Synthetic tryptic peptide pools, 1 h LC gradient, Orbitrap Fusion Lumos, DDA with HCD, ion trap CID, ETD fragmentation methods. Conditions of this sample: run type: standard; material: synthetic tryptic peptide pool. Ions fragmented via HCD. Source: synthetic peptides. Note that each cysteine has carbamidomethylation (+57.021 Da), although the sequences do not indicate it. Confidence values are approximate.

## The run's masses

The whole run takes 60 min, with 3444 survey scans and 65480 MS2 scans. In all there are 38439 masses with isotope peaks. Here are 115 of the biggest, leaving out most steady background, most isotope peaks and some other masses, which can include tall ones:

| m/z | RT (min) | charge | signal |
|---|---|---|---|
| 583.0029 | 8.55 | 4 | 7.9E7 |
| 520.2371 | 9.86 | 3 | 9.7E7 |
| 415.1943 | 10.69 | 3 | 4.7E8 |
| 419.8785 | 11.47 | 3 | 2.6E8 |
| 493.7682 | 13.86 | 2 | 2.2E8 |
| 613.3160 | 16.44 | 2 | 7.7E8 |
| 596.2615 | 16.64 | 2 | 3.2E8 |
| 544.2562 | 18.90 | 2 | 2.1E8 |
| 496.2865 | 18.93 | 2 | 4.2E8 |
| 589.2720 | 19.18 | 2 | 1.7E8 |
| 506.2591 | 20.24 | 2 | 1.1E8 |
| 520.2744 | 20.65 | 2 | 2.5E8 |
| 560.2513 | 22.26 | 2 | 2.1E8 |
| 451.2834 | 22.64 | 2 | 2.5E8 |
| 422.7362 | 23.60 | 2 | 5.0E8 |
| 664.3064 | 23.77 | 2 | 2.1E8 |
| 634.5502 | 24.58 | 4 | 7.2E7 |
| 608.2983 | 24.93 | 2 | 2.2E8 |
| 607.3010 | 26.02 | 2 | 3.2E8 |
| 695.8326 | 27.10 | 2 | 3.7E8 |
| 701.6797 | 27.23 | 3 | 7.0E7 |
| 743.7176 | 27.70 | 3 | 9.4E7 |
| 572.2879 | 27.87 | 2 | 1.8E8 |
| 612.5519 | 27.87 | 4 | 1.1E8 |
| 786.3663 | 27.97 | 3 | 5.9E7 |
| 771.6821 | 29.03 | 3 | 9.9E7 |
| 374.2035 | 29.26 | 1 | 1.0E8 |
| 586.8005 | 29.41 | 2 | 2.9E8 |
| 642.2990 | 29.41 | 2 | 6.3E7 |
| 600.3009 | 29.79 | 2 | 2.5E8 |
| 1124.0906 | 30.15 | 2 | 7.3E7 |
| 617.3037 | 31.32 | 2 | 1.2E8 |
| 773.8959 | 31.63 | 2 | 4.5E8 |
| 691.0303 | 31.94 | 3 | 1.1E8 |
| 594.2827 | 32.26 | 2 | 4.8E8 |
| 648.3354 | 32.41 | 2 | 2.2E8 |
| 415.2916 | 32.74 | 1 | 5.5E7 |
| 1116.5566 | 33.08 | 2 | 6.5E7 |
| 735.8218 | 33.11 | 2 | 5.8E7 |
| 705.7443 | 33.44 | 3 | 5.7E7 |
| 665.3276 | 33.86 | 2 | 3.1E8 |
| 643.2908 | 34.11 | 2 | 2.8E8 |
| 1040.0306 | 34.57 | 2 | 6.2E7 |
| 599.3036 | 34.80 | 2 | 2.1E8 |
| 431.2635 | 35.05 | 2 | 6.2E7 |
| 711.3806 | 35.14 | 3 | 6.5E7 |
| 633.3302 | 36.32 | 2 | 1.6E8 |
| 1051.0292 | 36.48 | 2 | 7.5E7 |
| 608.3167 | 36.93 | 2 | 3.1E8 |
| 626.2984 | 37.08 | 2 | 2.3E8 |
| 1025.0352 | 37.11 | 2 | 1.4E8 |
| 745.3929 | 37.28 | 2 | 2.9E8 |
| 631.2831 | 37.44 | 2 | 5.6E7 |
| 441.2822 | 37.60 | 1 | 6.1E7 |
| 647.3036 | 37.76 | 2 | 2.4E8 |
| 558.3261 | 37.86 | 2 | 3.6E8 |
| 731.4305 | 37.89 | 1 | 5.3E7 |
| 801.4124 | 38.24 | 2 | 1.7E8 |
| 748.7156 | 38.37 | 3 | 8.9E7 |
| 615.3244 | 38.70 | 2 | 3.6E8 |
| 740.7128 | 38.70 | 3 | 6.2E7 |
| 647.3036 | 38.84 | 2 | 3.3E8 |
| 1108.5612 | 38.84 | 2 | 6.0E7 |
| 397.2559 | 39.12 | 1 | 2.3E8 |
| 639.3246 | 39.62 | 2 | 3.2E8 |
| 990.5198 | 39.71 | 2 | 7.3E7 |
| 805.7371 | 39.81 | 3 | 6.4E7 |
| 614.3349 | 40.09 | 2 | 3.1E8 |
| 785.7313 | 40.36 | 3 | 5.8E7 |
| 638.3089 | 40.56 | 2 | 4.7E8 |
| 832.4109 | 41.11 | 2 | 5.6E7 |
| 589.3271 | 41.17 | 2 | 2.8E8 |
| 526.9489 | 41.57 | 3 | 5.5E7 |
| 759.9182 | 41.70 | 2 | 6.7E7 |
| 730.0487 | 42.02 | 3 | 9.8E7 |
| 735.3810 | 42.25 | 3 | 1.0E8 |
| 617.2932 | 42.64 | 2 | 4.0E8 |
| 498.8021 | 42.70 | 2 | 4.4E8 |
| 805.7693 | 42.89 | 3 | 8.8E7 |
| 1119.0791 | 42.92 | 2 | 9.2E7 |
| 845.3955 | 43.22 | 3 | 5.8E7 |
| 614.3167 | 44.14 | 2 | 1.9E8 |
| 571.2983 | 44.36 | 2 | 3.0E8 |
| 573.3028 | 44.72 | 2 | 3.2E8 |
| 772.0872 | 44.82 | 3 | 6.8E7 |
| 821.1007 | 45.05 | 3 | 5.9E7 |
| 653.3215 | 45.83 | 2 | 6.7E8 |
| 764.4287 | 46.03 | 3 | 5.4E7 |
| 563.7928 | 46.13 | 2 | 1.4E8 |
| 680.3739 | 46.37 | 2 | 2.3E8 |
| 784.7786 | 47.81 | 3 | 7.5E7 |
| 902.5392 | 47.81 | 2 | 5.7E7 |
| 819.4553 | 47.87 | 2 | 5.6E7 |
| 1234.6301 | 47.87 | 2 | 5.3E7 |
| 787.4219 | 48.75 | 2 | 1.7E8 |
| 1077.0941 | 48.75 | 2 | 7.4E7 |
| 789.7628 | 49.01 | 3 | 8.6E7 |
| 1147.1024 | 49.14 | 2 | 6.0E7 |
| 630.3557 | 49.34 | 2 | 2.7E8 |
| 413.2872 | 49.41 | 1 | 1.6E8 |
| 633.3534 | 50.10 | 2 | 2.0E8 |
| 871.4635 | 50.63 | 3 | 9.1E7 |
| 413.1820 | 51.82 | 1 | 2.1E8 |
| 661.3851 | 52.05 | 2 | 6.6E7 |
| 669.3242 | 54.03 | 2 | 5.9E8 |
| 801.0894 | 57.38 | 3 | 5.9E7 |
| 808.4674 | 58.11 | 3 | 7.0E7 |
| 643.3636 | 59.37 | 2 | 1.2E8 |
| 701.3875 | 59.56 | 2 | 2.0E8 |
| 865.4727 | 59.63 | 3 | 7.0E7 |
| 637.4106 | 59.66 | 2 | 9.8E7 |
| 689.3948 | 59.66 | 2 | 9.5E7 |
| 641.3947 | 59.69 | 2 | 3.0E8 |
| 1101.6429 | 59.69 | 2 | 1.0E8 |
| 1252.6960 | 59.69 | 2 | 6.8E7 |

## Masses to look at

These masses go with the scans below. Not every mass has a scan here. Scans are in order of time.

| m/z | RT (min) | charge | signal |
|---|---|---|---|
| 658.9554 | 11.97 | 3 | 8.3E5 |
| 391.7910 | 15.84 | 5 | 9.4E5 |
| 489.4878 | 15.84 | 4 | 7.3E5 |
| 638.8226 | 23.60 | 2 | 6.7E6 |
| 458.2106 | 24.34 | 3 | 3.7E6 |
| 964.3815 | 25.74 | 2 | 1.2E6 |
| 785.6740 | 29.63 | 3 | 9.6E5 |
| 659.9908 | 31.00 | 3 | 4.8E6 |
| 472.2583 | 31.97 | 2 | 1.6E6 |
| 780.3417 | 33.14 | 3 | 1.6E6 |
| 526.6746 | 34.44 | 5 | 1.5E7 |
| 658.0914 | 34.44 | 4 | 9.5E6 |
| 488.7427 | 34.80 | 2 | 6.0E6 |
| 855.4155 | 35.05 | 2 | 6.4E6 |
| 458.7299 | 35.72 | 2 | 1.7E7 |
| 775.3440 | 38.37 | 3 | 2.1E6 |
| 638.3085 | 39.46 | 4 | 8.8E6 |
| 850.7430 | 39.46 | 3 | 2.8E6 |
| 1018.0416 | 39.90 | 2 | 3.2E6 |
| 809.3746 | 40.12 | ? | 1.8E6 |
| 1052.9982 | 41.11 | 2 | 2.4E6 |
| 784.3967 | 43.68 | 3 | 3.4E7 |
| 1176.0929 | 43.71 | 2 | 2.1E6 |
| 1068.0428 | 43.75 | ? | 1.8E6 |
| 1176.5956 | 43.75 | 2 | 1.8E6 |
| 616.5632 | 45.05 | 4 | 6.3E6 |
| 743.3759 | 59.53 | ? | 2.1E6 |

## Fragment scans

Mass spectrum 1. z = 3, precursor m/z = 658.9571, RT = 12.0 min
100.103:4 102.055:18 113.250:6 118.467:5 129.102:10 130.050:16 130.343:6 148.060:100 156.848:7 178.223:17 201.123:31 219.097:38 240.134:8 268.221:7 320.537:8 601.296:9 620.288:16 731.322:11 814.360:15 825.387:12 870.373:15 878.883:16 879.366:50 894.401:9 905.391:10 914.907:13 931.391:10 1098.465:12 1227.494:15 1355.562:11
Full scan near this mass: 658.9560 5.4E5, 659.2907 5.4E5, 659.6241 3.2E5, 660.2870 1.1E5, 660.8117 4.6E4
Putative peptide: LSTQHEESADEQKGSEAE (0.99)
Assignments: {"102.055": "imm. E", "130.050": "y1-H2O", "148.060": "y1", "201.123": "b2", "219.097": "y2", "620.288": "y6", "731.322": "y7-NH3", "814.360": "b15++", "870.373": "b16-NH3++", "878.883": "b16++", "879.366": "y16-NH3++", "894.401": "b8-H2O", "905.391": "b17-H2O++", "931.391": "y17++", "1098.465": "b10", "1355.562": "b12"}

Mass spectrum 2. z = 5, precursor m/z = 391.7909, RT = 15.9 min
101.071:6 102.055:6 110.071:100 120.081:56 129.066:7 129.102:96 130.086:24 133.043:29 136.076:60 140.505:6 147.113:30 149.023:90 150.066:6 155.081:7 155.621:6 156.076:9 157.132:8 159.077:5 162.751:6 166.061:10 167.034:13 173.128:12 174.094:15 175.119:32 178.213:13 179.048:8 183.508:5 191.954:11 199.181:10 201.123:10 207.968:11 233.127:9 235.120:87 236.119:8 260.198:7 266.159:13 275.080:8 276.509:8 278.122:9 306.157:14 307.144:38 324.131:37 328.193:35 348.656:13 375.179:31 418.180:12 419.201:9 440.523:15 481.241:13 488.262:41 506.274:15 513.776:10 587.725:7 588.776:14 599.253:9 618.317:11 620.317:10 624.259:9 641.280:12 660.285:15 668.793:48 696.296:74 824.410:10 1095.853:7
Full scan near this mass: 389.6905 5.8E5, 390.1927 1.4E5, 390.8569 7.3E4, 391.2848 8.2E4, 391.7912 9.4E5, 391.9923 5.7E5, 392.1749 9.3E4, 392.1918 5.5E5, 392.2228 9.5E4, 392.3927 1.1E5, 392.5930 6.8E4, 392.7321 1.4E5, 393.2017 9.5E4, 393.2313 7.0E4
Putative peptide: PHASLICNTHKPYECK (0.99)
Assignments: {"102.055": "imm. E", "110.071": "imm. H", "129.102": "y1-H2O", "130.086": "y1-NH3", "133.043": "imm. C(cam)", "136.076": "imm. Y", "147.113": "y1", "159.077": "int AS", "173.128": "int SL-CO", "201.123": "int SL", "235.120": "b2", "236.119": "b2 iso1", "266.159": "int HK", "275.080": "int CN", "306.157": "b3", "307.144": "y2", "348.656": "y5++", "375.179": "b4-H2O", "418.180": "y3-H2O", "481.241": "y7++", "488.262": "b5-H2O", "506.274": "b5", "588.776": "y9++", "599.253": "y4", "660.285": "y10-NH3++", "668.793": "y10++", "696.296": "y5", "824.410": "y6"}

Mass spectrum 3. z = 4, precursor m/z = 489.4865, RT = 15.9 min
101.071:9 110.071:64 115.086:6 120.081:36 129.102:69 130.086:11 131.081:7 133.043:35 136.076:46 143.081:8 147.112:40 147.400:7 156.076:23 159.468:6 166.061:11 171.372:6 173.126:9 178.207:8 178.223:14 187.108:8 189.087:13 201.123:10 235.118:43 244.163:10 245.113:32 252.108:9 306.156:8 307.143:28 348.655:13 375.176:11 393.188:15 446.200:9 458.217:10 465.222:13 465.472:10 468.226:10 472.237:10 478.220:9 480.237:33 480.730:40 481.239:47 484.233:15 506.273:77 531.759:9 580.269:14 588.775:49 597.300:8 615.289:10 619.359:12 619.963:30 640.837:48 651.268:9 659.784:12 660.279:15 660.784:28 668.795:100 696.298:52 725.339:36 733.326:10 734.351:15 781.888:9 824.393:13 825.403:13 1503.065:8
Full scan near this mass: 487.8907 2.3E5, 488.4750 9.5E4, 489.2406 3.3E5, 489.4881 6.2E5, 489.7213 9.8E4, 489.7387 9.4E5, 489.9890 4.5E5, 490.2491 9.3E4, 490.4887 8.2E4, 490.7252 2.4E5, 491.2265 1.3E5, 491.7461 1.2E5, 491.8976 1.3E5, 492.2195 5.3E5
Same neutral mass as scan 2, in a different charge state and at about the same time. Shared peaks include scan 2's y1, y2, y5, y5++, y6, y7++, y9++ and y10++.
Putative peptide: PHASLICNTHKPYECK (0.99)
Assignments: {"110.071": "imm. H", "129.102": "y1-H2O", "130.086": "y1-NH3", "133.043": "imm. C(cam)", "136.076": "imm. Y", "147.112": "y1", "173.126": "int SL-CO", "201.123": "int SL", "235.118": "b2", "306.156": "b3", "307.143": "y2", "348.655": "y5++", "375.176": "b4-H2O", "393.188": "b4", "446.200": "y10+++", "465.222": "y15++++", "465.472": "y15++++ iso1", "472.237": "y7-H2O++", "481.239": "y7++", "506.273": "b5", "531.759": "y8++", "580.269": "y9-NH3++", "588.775": "y9++", "619.359": "b6", "619.963": "y15+++", "659.784": "y10-H2O++", "660.279": "y10-NH3++", "668.795": "y10++", "696.298": "y5", "725.339": "y11++", "781.888": "y12++", "824.393": "y6", "825.403": "y13++"}

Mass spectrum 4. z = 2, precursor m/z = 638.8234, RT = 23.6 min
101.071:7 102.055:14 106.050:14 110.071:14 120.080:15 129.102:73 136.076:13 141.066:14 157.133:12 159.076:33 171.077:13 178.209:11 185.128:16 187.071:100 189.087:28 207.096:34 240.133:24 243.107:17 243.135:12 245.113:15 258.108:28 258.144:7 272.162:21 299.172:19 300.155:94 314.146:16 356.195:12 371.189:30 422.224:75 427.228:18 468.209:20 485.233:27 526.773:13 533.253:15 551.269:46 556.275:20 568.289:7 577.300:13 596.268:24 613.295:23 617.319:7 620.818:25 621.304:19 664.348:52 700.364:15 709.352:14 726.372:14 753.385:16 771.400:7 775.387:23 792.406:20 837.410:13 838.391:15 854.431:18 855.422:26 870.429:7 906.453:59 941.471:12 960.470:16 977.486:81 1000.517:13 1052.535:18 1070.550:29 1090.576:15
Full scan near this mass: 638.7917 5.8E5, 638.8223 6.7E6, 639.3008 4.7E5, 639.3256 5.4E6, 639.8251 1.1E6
Putative peptide: GEIANQLEKSTS (0.99)
Assignments: {"101.071": "imm. Q", "102.055": "imm. E", "106.050": "y1", "157.133": "int IA-CO", "159.076": "a2", "185.128": "int IA", "187.071": "b2", "189.087": "y2-H2O", "207.096": "y2", "240.133": "int EK-H2O", "243.107": "int NQ", "243.135": "int EI", "258.144": "int EK", "272.162": "a3", "299.172": "int IAN", "300.155": "b3", "314.146": "int ANQ", "356.195": "int NQL", "371.189": "b4", "422.224": "y4", "427.228": "int IANQ", "468.209": "b5-NH3", "485.233": "b5", "526.773": "b10-H2O++", "533.253": "y5-H2O", "551.269": "y5", "577.300": "b11-H2O++", "596.268": "b6-NH3", "613.295": "b6", "664.348": "y6", "709.352": "b7-NH3", "726.372": "b7", "775.387": "y7-NH3", "792.406": "y7", "837.410": "b8-H2O", "838.391": "b8-NH3", "855.422": "b8", "906.453": "y8", "960.470": "y9-NH3", "977.486": "y9", "1052.535": "b10-H2O", "1070.550": "b10", "1090.576": "y10"}

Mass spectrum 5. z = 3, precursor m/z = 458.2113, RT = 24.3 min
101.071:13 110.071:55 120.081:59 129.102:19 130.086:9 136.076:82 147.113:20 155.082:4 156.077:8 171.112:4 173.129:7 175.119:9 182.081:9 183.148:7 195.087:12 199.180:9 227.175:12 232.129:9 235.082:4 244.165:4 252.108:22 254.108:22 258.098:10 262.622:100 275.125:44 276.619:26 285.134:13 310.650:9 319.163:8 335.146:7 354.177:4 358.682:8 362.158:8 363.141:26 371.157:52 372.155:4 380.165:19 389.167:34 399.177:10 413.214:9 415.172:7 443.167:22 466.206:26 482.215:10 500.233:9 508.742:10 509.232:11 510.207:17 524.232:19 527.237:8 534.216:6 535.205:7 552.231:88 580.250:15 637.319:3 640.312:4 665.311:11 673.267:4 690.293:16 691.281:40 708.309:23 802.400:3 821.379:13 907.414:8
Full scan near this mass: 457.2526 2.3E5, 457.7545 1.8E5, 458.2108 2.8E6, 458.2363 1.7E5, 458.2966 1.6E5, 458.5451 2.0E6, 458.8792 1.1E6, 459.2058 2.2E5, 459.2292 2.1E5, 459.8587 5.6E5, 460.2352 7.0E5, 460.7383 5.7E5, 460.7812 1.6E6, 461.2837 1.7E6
Putative peptide: HHNYLQNHFY (0.99)
Assignments: {"101.071": "imm. Q", "110.071": "imm. H", "120.081": "imm. F", "136.076": "imm. Y", "182.081": "y1", "195.087": "b3++", "252.108": "int HN", "275.125": "b2", "276.619": "b4++", "285.134": "int HF", "371.157": "b3-H2O", "372.155": "b3-H2O iso1", "380.165": "int QNH", "389.167": "b3", "399.177": "int NHF", "415.172": "int HNY", "466.206": "y3", "524.232": "a4", "527.237": "int QNHF", "534.216": "b4-H2O", "535.205": "b4-NH3", "552.231": "b4", "580.250": "y4", "637.319": "a5", "665.311": "b5", "691.281": "y5-NH3", "708.309": "y5", "907.414": "b7"}

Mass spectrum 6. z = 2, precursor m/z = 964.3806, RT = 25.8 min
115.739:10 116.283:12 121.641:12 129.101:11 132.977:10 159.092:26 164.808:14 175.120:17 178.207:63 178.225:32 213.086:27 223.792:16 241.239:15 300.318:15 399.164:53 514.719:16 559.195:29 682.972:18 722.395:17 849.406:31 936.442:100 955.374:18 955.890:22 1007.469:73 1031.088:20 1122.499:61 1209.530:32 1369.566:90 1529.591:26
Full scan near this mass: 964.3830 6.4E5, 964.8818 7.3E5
Putative peptide: PDWCCSDASGSNSESLR (0.99)
Assignments: {"159.092": "imm. W", "175.120": "y1", "213.086": "b2", "399.164": "b3", "559.195": "b4", "849.406": "y8", "936.442": "y9", "955.374": "p-H2O++", "955.890": "p-H2O++ iso1", "1007.469": "y10", "1122.499": "y11", "1209.530": "y12", "1369.566": "y13", "1529.591": "y14"}

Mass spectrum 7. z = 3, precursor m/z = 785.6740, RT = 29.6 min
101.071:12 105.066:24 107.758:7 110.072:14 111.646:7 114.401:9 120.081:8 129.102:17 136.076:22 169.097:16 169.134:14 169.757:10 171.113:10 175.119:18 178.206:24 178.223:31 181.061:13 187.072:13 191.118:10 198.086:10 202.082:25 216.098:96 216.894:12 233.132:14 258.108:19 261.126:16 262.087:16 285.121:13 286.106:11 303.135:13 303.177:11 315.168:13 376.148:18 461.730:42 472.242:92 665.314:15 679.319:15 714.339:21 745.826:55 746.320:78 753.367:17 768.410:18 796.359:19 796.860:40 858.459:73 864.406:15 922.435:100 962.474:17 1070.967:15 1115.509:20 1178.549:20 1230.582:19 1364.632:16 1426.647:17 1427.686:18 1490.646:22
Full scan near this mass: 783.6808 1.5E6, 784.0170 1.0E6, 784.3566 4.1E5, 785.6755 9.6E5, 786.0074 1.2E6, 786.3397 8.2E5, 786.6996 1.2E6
Putative peptide: SQSSNM(ox)LTPYDYSSVM(ox)HYGR (0.90)
Assignments: {"101.071": "imm. Q", "110.072": "imm. H", "136.076": "imm. Y", "175.119": "y1", "198.086": "b2-H2O", "216.098": "b2", "285.121": "b3-H2O", "286.106": "b3-NH3", "303.135": "b3", "679.319": "y5", "745.826": "y12++", "746.320": "b7-H2O", "796.359": "y13++", "962.474": "b9", "1115.509": "y9", "1230.582": "y10", "1426.647": "y12-CH4SO", "1490.646": "b13"}

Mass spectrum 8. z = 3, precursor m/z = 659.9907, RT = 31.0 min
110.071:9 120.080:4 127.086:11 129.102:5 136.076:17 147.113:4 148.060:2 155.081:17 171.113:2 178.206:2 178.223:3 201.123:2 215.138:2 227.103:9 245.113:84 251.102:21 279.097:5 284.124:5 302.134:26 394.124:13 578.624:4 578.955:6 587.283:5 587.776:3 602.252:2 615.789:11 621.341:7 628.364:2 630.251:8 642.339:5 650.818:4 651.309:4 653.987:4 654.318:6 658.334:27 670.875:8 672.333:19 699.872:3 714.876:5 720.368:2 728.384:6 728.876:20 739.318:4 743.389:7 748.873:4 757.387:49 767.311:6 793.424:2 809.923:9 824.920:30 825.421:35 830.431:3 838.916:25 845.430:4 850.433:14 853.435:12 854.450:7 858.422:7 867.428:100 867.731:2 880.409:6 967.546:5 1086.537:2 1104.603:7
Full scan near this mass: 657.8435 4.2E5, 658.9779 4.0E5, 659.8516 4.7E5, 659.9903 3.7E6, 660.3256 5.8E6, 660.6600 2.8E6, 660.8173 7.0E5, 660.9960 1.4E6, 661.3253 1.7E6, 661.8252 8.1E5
Putative peptide: DYDVHHLHRGLLGYGPE (0.99)
Assignments: {"110.071": "imm. H", "127.086": "int GP-CO", "136.076": "imm. Y", "148.060": "y1", "155.081": "int GP", "171.113": "int GL", "227.103": "y2-H2O", "245.113": "y2", "251.102": "a2", "279.097": "b2", "284.124": "y3-H2O", "302.134": "y3", "394.124": "b3", "587.283": "b9++", "587.776": "b9++ iso1", "602.252": "a5", "615.789": "b10++", "630.251": "b5", "653.987": "p-H2O+++", "654.318": "p-NH3+++", "672.333": "b11++", "720.368": "b12-NH3++", "728.876": "b12++", "739.318": "a6", "743.389": "y13++", "748.873": "b13-NH3++", "757.387": "b13++", "767.311": "b6", "838.916": "b14++", "850.433": "y15++", "858.422": "b15-H2O++", "867.428": "b15++"}

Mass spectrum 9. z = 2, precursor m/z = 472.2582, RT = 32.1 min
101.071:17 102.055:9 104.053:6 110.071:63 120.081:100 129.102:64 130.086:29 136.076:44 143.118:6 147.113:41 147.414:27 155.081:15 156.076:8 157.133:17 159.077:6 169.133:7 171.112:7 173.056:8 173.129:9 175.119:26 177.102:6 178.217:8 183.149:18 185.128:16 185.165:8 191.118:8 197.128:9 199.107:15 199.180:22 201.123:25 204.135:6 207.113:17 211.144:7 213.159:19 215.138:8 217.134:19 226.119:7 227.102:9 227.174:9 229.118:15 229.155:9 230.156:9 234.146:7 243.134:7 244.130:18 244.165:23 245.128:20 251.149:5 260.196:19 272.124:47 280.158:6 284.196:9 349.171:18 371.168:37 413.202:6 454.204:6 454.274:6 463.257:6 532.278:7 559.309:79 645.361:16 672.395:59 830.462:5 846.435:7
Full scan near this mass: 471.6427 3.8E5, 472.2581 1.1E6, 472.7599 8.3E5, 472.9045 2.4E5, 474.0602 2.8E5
Putative peptide: not identified

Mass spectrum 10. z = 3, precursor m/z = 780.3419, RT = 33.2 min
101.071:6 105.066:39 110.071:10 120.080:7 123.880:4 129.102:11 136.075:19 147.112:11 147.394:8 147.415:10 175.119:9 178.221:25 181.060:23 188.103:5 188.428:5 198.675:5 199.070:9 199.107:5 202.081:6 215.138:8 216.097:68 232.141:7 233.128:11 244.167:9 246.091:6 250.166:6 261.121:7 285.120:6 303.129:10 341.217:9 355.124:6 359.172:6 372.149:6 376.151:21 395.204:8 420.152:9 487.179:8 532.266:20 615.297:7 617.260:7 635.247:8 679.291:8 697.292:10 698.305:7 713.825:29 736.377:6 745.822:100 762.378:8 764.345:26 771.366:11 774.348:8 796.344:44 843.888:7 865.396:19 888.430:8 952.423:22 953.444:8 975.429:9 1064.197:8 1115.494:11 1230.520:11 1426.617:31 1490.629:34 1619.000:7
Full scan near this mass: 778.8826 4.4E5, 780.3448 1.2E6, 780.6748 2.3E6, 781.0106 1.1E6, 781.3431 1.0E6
Relative to scan 7, the neutral mass is about 16.00 Da lighter. The peaks in common include scan 7's b2, b3, y1, y9, y12++ and y13++.
Putative peptide: SQSSNMLTPYDYSSVM(ox)HYGR (0.99)
Assignments: {"101.071": "imm. Q", "110.071": "imm. H", "136.075": "imm. Y", "175.119": "y1", "188.103": "a2", "199.070": "b2-NH3", "199.107": "int TP", "202.081": "int SN", "215.138": "int LT", "216.097": "b2", "232.141": "y2", "233.128": "int PY-CO", "246.091": "int NM", "261.121": "int PY", "285.120": "b3-H2O", "303.129": "b3", "359.172": "int NML", "372.149": "b4-H2O", "376.151": "int PYD", "395.204": "y3", "420.152": "int SSNM", "487.179": "b5-NH3", "532.266": "y4", "615.297": "y5-CH4SO", "635.247": "b6", "679.291": "y5", "697.292": "y11++", "713.825": "y12-CH4SO++", "745.822": "y12++", "764.345": "y13-CH4SO++", "774.348": "p-H2O+++", "796.344": "y13++", "843.888": "y14-H2O++", "865.396": "y7", "888.430": "y8-CH4SO", "952.423": "y8", "975.429": "y16++", "1115.494": "y9", "1230.520": "y10", "1490.629": "y12"}

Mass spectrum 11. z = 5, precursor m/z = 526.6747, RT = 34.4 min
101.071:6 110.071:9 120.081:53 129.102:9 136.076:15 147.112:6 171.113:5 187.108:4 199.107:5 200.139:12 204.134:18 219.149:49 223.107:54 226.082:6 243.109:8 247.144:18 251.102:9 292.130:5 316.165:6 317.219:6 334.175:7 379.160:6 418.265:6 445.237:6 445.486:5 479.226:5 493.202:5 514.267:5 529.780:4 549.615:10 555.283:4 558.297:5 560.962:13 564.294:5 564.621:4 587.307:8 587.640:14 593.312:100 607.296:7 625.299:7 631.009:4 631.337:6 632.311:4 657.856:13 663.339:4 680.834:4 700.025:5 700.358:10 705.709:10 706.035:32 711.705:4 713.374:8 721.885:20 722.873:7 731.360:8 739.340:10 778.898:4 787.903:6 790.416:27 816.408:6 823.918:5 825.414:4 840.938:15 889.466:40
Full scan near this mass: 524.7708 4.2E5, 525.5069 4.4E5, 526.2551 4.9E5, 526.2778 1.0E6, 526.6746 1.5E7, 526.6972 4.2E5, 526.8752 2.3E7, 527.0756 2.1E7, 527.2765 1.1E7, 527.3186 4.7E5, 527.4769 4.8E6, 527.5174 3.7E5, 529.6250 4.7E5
Putative peptide: FVSYQNIPTHQAQAWRHFTIGK (0.99)
Assignments: {"101.071": "imm. Q", "110.071": "imm. H", "120.081": "imm. F", "129.102": "y1-H2O", "136.076": "imm. Y", "147.112": "y1", "171.113": "int IG", "187.108": "y2-NH3", "199.107": "int PT", "204.134": "y2", "219.149": "a2", "223.107": "int SY-CO", "243.109": "int QN", "247.144": "b2", "251.102": "int SY", "292.130": "int YQ", "316.165": "b3-H2O", "317.219": "y3", "334.175": "b3", "379.160": "int SYQ", "418.265": "y4", "479.226": "b4-H2O", "493.202": "int SYQN", "560.962": "y14+++", "593.312": "y15+++", "625.299": "b5", "631.009": "y16+++", "631.337": "y16+++ iso1", "657.856": "y11++", "711.705": "y18+++", "713.374": "y12-NH3++", "721.885": "y12++", "739.340": "b6", "790.416": "y13++", "840.938": "y14++", "889.466": "y15++"}

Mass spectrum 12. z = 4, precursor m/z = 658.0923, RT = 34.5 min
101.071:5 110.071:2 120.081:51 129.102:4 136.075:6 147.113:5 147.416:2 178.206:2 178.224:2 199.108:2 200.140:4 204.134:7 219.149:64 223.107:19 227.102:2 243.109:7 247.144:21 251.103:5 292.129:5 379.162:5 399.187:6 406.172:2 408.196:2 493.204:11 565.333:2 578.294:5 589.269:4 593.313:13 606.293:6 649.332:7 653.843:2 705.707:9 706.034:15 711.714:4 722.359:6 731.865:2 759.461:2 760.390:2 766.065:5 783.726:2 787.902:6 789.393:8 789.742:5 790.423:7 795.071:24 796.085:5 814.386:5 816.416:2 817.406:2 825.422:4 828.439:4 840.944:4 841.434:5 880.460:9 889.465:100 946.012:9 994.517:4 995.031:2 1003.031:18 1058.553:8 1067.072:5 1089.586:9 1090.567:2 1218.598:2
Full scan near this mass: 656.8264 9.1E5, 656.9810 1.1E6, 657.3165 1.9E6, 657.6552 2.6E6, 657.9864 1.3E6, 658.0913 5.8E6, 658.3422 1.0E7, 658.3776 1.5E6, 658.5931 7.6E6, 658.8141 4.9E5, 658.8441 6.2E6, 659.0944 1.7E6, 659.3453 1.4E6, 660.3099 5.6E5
Same neutral mass as scan 11, at another charge and at about the same time. The peaks in common include that scan's b2, y1, y2, y13++, y14++, y15++, y15+++ and y18+++.
Putative peptide: FVSYQNIPTHQAQAWRHFTIGK (0.99)
Assignments: {"101.071": "imm. Q", "110.071": "imm. H", "120.081": "imm. F", "129.102": "y1-H2O", "136.075": "imm. Y", "147.113": "y1", "199.108": "int PT", "204.134": "y2", "219.149": "a2", "223.107": "int SY-CO", "243.109": "int QN", "247.144": "b2", "251.103": "int SY", "292.129": "int YQ", "379.162": "int SYQ", "406.172": "int YQN", "493.204": "int SYQN", "565.333": "y5", "593.313": "y15+++", "649.332": "b11-H2O++", "653.843": "p-NH3++++", "711.714": "y18+++", "766.065": "y19+++", "790.423": "y13++", "795.071": "y20+++", "840.944": "y14++", "841.434": "y14++ iso1", "880.460": "y15-H2O++", "889.465": "y15++", "946.012": "y16++", "994.517": "y17-NH3++", "995.031": "y17-NH3++ iso1", "1003.031": "y17++", "1058.553": "y18-NH3++", "1067.072": "y18++"}

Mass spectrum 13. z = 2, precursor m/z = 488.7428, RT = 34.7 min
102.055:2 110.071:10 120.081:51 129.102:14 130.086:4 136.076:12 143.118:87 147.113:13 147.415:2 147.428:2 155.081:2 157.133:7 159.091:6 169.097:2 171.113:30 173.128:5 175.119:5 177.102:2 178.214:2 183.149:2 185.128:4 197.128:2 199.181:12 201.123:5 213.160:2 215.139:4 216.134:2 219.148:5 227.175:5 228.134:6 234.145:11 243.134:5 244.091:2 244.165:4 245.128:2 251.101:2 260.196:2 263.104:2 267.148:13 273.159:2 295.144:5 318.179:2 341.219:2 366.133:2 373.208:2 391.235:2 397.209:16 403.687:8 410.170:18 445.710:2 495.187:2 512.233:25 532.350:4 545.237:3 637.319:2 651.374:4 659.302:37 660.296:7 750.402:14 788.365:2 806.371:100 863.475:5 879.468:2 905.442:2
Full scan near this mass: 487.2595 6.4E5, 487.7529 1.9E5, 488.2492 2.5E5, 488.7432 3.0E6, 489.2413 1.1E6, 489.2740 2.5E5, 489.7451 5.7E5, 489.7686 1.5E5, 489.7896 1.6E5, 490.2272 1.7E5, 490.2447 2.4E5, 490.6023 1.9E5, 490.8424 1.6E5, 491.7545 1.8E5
Putative peptide: AVFFDYSK (0.99)
Assignments: {"120.081": "imm. F", "129.102": "y1-H2O", "130.086": "y1-NH3", "136.076": "imm. Y", "143.118": "a2", "147.113": "y1", "171.113": "b2", "216.134": "y2-H2O", "234.145": "y2", "251.101": "int YS", "263.104": "int FD", "267.148": "int FF-CO", "295.144": "int FF", "318.179": "b3", "366.133": "int DYS", "397.209": "y3", "403.687": "y6++", "410.170": "int FFD", "512.233": "y4", "659.302": "y5", "660.296": "y5 iso1", "788.365": "y6-H2O", "806.371": "y6", "905.442": "y7"}

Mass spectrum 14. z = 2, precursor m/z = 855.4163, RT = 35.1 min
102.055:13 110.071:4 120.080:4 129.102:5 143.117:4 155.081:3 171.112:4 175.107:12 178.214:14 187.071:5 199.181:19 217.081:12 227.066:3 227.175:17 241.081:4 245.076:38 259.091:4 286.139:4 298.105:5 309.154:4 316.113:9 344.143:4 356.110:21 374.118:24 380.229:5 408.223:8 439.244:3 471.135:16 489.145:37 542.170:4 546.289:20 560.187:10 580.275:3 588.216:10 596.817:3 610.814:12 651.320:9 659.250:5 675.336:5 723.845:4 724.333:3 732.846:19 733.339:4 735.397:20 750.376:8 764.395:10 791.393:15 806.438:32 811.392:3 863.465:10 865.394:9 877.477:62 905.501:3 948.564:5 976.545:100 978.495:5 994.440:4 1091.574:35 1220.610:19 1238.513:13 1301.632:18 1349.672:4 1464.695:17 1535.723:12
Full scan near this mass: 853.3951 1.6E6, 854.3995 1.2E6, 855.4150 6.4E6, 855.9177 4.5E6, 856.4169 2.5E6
Putative peptide: LLLEHEAAVDEEDAVG (0.99)
Assignments: {"102.055": "imm. E", "110.071": "imm. H", "143.117": "int AV-CO", "171.112": "int AV", "175.107": "y2", "187.071": "int DA", "199.181": "a2", "217.081": "int DE-CO", "227.066": "int DE-H2O", "227.175": "b2", "241.081": "int EE-H2O", "245.076": "int DE", "259.091": "int EE", "286.139": "int AVD", "298.105": "int EDA-H2O", "316.113": "int EDA", "344.143": "int VDE", "356.110": "int DEE-H2O", "374.118": "int DEE", "439.244": "b8++", "489.145": "int DEED", "546.289": "b10++", "610.814": "b11++", "675.336": "b12++", "723.845": "b13-H2O++", "732.846": "b13++", "733.339": "y14-H2O++", "735.397": "b6", "806.438": "b7", "877.477": "b8", "948.564": "a9", "976.545": "b9", "1091.574": "b10", "1220.610": "b11", "1349.672": "b12", "1464.695": "b13", "1535.723": "b14"}

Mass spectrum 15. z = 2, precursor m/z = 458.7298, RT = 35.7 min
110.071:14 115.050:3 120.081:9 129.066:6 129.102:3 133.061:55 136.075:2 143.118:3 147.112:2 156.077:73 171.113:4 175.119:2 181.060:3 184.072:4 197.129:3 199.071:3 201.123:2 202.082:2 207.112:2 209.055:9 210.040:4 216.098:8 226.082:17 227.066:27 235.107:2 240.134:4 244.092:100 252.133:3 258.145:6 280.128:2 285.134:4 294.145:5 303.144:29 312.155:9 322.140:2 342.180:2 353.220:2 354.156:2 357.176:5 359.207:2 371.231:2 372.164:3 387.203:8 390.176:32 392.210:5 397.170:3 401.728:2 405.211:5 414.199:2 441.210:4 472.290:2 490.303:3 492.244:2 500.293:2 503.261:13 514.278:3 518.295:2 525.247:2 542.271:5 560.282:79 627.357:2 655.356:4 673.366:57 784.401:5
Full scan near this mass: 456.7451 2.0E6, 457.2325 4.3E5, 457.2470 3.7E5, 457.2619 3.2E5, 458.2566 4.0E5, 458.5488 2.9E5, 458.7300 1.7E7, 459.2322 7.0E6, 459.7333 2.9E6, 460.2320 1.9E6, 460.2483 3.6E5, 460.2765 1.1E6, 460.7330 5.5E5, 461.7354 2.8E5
Putative peptide: DQLGLSFH (0.99)
Assignments: {"110.071": "imm. H", "120.081": "imm. F", "143.118": "int LG-CO", "156.077": "y1", "171.113": "int LG", "201.123": "int LS", "207.112": "int SF-CO", "216.098": "a2", "226.082": "b2-H2O", "227.066": "b2-NH3", "235.107": "int SF", "240.134": "int GLS-H2O", "244.092": "b2", "252.133": "y4++", "258.145": "int GLS", "285.134": "y2-H2O", "303.144": "y2", "357.176": "b3", "371.231": "int LGLS", "372.164": "y3-H2O", "390.176": "y3", "392.210": "y7-H2O++", "397.170": "b4-NH3", "405.211": "int GLSF", "414.199": "b4", "503.261": "y4", "542.271": "y5-H2O", "560.282": "y5", "655.356": "y6-H2O", "673.366": "y6", "784.401": "y7-NH3"}

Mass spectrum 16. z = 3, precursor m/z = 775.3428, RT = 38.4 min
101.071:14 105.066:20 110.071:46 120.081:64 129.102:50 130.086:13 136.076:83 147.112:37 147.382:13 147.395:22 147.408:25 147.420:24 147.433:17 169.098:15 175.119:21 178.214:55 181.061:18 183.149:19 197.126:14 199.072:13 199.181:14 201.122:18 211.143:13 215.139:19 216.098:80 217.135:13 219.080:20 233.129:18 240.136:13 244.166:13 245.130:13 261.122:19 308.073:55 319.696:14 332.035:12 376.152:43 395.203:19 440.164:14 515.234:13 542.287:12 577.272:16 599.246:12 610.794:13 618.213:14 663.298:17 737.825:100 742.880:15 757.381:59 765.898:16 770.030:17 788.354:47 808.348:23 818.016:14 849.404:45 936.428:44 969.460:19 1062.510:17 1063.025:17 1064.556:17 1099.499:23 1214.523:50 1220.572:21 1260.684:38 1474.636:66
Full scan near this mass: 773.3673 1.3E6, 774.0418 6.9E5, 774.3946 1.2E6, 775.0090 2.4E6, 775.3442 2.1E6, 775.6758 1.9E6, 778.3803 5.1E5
Putative peptide: SQSSNMLTPYDYSSVMHYGR isolated at M+1 (0.98)
Assignments: {"101.071": "imm. Q", "110.071": "imm. H", "136.076": "imm. Y", "175.119": "y1", "199.072": "b2-NH3", "216.098": "b2", "376.152": "int PYD", "395.203": "y3", "515.234": "y4-NH3", "599.246": "y10-NH3++", "618.213": "b6-NH3", "663.298": "y5", "737.825": "y12++", "788.354": "y13++", "936.428": "y8", "1099.499": "y9", "1214.523": "y10"}

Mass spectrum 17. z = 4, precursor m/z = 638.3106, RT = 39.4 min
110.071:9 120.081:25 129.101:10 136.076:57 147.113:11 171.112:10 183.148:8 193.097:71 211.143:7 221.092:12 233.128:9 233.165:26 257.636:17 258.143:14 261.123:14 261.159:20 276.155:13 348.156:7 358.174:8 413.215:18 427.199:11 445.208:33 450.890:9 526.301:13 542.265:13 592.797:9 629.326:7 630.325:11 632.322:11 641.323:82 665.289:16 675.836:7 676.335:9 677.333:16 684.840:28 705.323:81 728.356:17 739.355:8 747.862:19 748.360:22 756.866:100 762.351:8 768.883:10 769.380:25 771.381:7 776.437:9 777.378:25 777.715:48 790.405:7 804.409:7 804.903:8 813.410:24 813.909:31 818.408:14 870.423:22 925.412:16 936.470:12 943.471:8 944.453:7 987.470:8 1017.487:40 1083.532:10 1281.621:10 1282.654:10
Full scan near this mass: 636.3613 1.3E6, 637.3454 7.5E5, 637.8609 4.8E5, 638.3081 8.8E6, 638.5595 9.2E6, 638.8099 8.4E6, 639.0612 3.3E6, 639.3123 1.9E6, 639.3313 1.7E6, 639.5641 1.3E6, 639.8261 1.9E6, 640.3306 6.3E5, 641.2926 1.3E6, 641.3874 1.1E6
Putative peptide: GYPPYSPYIGSSPTFCHLLHEK (0.99)
Assignments: {"110.071": "imm. H", "120.081": "imm. F", "129.101": "y1-H2O", "136.076": "imm. Y", "147.113": "y1", "171.112": "int IG", "193.097": "a2", "221.092": "b2", "233.128": "int YP-CO", "258.143": "y2-H2O", "261.123": "int YP", "276.155": "y2", "348.156": "int PYS", "358.174": "int YPP", "413.215": "y3", "445.208": "int PPYS", "526.301": "y4", "542.265": "y8++", "592.797": "y9++", "632.322": "y10-H2O++", "641.323": "y10++", "665.289": "b6", "675.836": "y11-H2O++", "676.335": "y11-NH3++", "684.840": "y11++", "705.323": "int PPYSPY", "728.356": "y12++", "747.862": "y13-H2O++", "748.360": "y13-NH3++", "756.866": "y13++", "762.351": "b7", "776.437": "y6", "777.378": "y20+++", "777.715": "y20+++ iso1", "804.409": "y14-H2O++", "804.903": "y14-NH3++", "813.410": "y14++", "813.909": "y14++ iso1", "925.412": "b8", "936.470": "y7", "943.471": "y16++", "1083.532": "y8", "1281.621": "y10"}

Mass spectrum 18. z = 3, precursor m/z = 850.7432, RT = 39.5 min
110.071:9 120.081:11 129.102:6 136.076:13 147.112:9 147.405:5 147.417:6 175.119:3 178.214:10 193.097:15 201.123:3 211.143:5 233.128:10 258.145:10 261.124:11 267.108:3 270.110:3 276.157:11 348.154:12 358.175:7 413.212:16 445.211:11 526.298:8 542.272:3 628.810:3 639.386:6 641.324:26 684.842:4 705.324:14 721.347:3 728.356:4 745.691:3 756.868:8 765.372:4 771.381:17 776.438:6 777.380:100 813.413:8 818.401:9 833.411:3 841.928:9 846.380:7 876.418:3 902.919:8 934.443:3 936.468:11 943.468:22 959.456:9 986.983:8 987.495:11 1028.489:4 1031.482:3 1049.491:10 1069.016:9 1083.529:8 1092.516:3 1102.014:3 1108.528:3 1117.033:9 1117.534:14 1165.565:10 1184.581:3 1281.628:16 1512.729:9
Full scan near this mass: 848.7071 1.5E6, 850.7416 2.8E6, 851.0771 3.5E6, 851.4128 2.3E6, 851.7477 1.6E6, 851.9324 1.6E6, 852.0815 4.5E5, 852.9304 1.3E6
Same neutral mass as scan 17, at another charge and at about the same time. Shared peaks include that scan's y10, y10++, y11++, y12++, y13++, y14++, y16++ and y20+++.
Putative peptide: GYPPYSPYIGSSPTFCHLLHEK (0.99)
Assignments: {"110.071": "imm. H", "120.081": "imm. F", "129.102": "y1-H2O", "136.076": "imm. Y", "147.112": "y1", "193.097": "a2", "233.128": "int YP-CO", "258.145": "y2-H2O", "261.124": "int YP", "267.108": "int HE", "276.157": "y2", "348.154": "int PYS", "358.175": "int YPP", "413.212": "y3", "445.211": "int PPYS", "526.298": "y4", "542.272": "y8++", "639.386": "y5", "641.324": "y10++", "684.842": "y11++", "705.324": "int PPYSPY", "721.347": "int PYSPYI", "728.356": "y12++", "756.868": "y13++", "776.438": "y6", "777.380": "y20+++", "813.413": "y14++", "934.443": "y16-H2O++", "936.468": "y7", "943.468": "y16++", "986.983": "y17++", "987.495": "y17++ iso1", "1083.529": "y8", "1108.528": "y19-NH3++", "1117.033": "y19++", "1117.534": "y19++ iso1", "1165.565": "y20++", "1184.581": "y9", "1281.628": "y10", "1512.729": "y13"}

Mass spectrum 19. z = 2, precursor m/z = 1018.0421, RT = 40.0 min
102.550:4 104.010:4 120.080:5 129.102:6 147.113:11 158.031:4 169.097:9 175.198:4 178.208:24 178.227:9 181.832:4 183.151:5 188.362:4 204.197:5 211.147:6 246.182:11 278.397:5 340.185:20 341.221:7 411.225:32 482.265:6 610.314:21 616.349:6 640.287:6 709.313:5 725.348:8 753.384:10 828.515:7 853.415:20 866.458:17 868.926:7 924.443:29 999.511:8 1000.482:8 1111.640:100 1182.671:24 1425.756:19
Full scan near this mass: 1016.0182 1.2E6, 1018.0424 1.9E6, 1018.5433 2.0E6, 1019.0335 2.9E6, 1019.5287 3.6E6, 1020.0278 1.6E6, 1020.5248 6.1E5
Putative peptide: APLEAQDQAPGEGEGLLIVK (0.99)
Assignments: {"129.102": "y1-H2O", "147.113": "y1", "169.097": "b2", "183.151": "int PL-CO", "211.147": "int PL", "246.182": "y2", "340.185": "int PLE", "411.225": "b4", "482.265": "b5", "610.314": "b6", "725.348": "b7", "828.515": "y8", "853.415": "b8", "868.926": "y17-NH3++", "924.443": "b9", "1111.640": "y11", "1182.671": "y12", "1425.756": "y14"}

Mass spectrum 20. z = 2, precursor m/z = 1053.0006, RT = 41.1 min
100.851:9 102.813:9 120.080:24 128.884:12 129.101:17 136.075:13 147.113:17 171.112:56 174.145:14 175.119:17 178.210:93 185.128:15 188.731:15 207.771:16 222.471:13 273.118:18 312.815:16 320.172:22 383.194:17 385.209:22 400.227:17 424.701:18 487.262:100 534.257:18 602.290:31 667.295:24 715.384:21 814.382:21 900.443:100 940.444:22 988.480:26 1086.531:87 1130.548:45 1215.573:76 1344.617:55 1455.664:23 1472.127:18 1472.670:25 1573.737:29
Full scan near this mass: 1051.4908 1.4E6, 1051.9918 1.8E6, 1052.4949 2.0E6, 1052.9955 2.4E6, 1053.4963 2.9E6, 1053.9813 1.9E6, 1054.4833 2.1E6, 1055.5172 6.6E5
Putative peptide: VAVDFTQEEWGQLDSPQR (0.99)
Assignments: {"120.080": "imm. F", "171.112": "b2", "175.119": "y1", "385.209": "b4", "400.227": "y3", "487.262": "y4", "602.290": "y5", "715.384": "y6", "900.443": "y8", "1086.531": "y9", "1215.573": "y10", "1344.617": "y11", "1455.664": "y12-NH3", "1472.670": "y12", "1573.737": "y13"}

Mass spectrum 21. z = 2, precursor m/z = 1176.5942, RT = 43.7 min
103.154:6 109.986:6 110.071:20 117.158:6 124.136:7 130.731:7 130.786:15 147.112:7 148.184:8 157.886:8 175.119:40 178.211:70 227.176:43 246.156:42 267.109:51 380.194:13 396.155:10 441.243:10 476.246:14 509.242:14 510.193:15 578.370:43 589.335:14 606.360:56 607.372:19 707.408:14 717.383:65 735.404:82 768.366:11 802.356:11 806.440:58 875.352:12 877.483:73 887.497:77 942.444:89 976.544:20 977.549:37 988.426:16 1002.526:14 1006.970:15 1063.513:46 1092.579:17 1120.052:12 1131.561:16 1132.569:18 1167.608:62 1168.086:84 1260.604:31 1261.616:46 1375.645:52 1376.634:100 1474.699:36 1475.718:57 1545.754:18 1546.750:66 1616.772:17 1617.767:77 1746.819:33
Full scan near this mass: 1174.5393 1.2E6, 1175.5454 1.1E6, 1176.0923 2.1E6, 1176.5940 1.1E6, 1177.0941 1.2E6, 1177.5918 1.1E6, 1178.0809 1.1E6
Putative peptide: LLLEHEAAVDEEDAVGALTEAR isolated at M+1 (0.99)
Assignments: {"110.071": "imm. H", "175.119": "y1", "227.176": "b2", "246.156": "y2", "267.109": "int EH", "380.194": "int LEH", "396.155": "int EHE", "476.246": "y4", "509.242": "int LEHE", "578.370": "a5", "589.335": "y5", "606.360": "b5", "607.372": "b5 iso1", "707.408": "a6", "717.383": "y7", "735.404": "b6", "768.366": "b14++", "806.440": "b7", "877.483": "b8", "887.497": "y9", "976.544": "b9", "977.549": "b9 iso1", "1002.526": "y10", "1131.561": "y11", "1132.569": "y11 iso1", "1260.604": "y12", "1261.616": "y12 iso1", "1375.645": "y13", "1376.634": "y13 iso1", "1474.699": "y14", "1475.718": "y14 iso1", "1545.754": "y15", "1546.750": "y15 iso1", "1616.772": "y16", "1617.767": "y16 iso1"}

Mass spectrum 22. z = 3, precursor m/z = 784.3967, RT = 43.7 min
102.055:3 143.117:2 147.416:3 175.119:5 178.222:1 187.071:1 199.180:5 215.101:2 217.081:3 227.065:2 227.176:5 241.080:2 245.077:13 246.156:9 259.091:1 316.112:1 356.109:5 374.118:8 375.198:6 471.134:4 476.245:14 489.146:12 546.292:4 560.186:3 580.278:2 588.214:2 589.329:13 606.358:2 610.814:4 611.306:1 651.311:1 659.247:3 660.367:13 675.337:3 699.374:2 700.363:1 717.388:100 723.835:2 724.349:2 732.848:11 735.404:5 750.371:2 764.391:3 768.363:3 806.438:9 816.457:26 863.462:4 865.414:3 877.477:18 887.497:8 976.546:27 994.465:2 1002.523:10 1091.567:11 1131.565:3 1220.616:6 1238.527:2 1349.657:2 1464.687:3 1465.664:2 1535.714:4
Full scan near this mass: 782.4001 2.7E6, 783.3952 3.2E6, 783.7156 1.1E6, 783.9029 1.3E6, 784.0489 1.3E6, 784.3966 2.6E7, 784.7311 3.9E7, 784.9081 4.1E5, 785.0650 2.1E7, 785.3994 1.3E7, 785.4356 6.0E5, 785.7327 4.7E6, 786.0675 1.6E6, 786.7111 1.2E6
Compared with scan 14, this peptide measures about 641.35 Da heavier. Shared peaks include that scan's b10++, b11, b11++, b12, b12++, b13, b13++ and b14. Moved by the same mass: that scan's y2 to 816.457 (y8 here).
Putative peptide: LLLEHEAAVDEEDAVGALTEAR (0.99)
Assignments: {"102.055": "imm. E", "175.119": "y1", "187.071": "int DA", "199.180": "a2", "215.101": "int VD", "217.081": "int DE-CO", "227.065": "int DE-H2O", "227.176": "b2", "241.080": "int EE-H2O", "245.077": "int DE", "246.156": "y2", "259.091": "int EE", "316.112": "int EDA", "356.109": "int DEE-H2O", "374.118": "int DEE", "375.198": "y3", "476.245": "y4", "489.146": "int DEED", "546.292": "b10++", "589.329": "y5", "606.358": "b5", "610.814": "b11++", "611.306": "b11++ iso1", "660.367": "y6", "675.337": "b12++", "699.374": "y7-H2O", "700.363": "y7-NH3", "717.388": "y7", "723.835": "b13-H2O++", "724.349": "b13-H2O++ iso1", "732.848": "b13++", "735.404": "b6", "768.363": "b14++", "806.438": "b7", "816.457": "y8", "877.477": "b8", "887.497": "y9", "976.546": "b9", "1002.523": "y10", "1091.567": "b10", "1131.565": "y11", "1220.616": "b11", "1349.657": "b12", "1464.687": "b13", "1535.714": "b14"}

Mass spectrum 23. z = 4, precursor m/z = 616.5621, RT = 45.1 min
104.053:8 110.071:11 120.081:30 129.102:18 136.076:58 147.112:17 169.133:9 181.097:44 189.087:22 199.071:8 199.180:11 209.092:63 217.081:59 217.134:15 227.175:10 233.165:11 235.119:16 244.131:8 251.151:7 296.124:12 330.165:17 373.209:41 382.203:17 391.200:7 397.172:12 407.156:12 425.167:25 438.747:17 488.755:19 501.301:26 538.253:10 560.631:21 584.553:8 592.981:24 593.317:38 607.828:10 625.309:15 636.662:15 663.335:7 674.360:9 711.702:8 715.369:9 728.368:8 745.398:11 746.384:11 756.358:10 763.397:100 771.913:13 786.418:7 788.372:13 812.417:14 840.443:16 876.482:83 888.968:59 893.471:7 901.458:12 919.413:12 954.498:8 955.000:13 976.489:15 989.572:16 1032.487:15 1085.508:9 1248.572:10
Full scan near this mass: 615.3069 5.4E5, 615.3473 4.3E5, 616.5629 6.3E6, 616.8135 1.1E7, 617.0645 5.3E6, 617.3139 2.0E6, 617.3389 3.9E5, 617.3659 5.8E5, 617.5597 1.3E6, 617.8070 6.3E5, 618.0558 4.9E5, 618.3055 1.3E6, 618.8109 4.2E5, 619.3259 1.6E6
Putative peptide: EPSEIMPHIYNYLIFDKPEK (0.99)
Assignments: {"104.053": "imm. M", "110.071": "imm. H", "120.081": "imm. F", "129.102": "y1-H2O", "136.076": "imm. Y", "147.112": "y1", "189.087": "int SE-CO", "199.071": "int SE-H2O", "199.180": "int LI-CO", "209.092": "b2-H2O", "217.081": "int SE", "227.175": "int LI", "235.119": "int PH", "244.131": "int DK", "251.151": "y4++", "296.124": "b3-H2O", "330.165": "int SEI", "373.209": "y3", "382.203": "y6++", "391.200": "int IYN", "425.167": "b4-H2O", "438.747": "y7++", "501.301": "y4", "538.253": "b5-H2O", "560.631": "y13+++", "592.981": "y14+++", "593.317": "y14+++ iso1", "625.309": "int PHIYN", "636.662": "y15+++", "674.360": "y16+++", "715.369": "y11++", "746.384": "y18+++", "763.397": "y6", "771.913": "y12++", "788.372": "int PHIYNY", "840.443": "y13++", "876.482": "y7", "888.968": "y14++", "954.498": "y15++", "955.000": "y15++ iso1", "989.572": "y8"}

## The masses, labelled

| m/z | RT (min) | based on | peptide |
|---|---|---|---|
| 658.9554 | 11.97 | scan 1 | LSTQHEESADEQKGSEAE |
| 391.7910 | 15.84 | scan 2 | PHASLICNTHKPYECK |
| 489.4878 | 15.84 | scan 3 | PHASLICNTHKPYECK |
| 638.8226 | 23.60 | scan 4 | GEIANQLEKSTS |
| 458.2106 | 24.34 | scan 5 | HHNYLQNHFY |
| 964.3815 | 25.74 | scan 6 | PDWCCSDASGSNSESLR |
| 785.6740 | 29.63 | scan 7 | SQSSNM(ox)LTPYDYSSVM(ox)HYGR |
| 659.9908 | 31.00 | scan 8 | DYDVHHLHRGLLGYGPE |
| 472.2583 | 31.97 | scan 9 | unknown |
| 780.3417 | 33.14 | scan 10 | SQSSNMLTPYDYSSVM(ox)HYGR |
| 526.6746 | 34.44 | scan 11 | FVSYQNIPTHQAQAWRHFTIGK |
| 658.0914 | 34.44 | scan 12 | FVSYQNIPTHQAQAWRHFTIGK |
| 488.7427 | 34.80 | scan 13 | AVFFDYSK |
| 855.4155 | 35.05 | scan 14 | LLLEHEAAVDEEDAVG |
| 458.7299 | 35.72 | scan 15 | DQLGLSFH |
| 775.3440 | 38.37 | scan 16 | SQSSNMLTPYDYSSVMHYGR isolated at M+1 |
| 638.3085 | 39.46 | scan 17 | GYPPYSPYIGSSPTFCHLLHEK |
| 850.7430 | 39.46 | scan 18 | GYPPYSPYIGSSPTFCHLLHEK |
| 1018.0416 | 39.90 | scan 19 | APLEAQDQAPGEGEGLLIVK |
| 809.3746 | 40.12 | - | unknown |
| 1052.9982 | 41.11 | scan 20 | VAVDFTQEEWGQLDSPQR |
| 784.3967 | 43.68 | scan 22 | LLLEHEAAVDEEDAVGALTEAR |
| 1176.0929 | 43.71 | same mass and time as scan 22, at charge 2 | LLLEHEAAVDEEDAVGALTEAR |
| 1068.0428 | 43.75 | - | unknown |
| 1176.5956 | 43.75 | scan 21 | LLLEHEAAVDEEDAVGALTEAR isolated at M+1 |
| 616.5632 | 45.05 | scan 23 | EPSEIMPHIYNYLIFDKPEK |
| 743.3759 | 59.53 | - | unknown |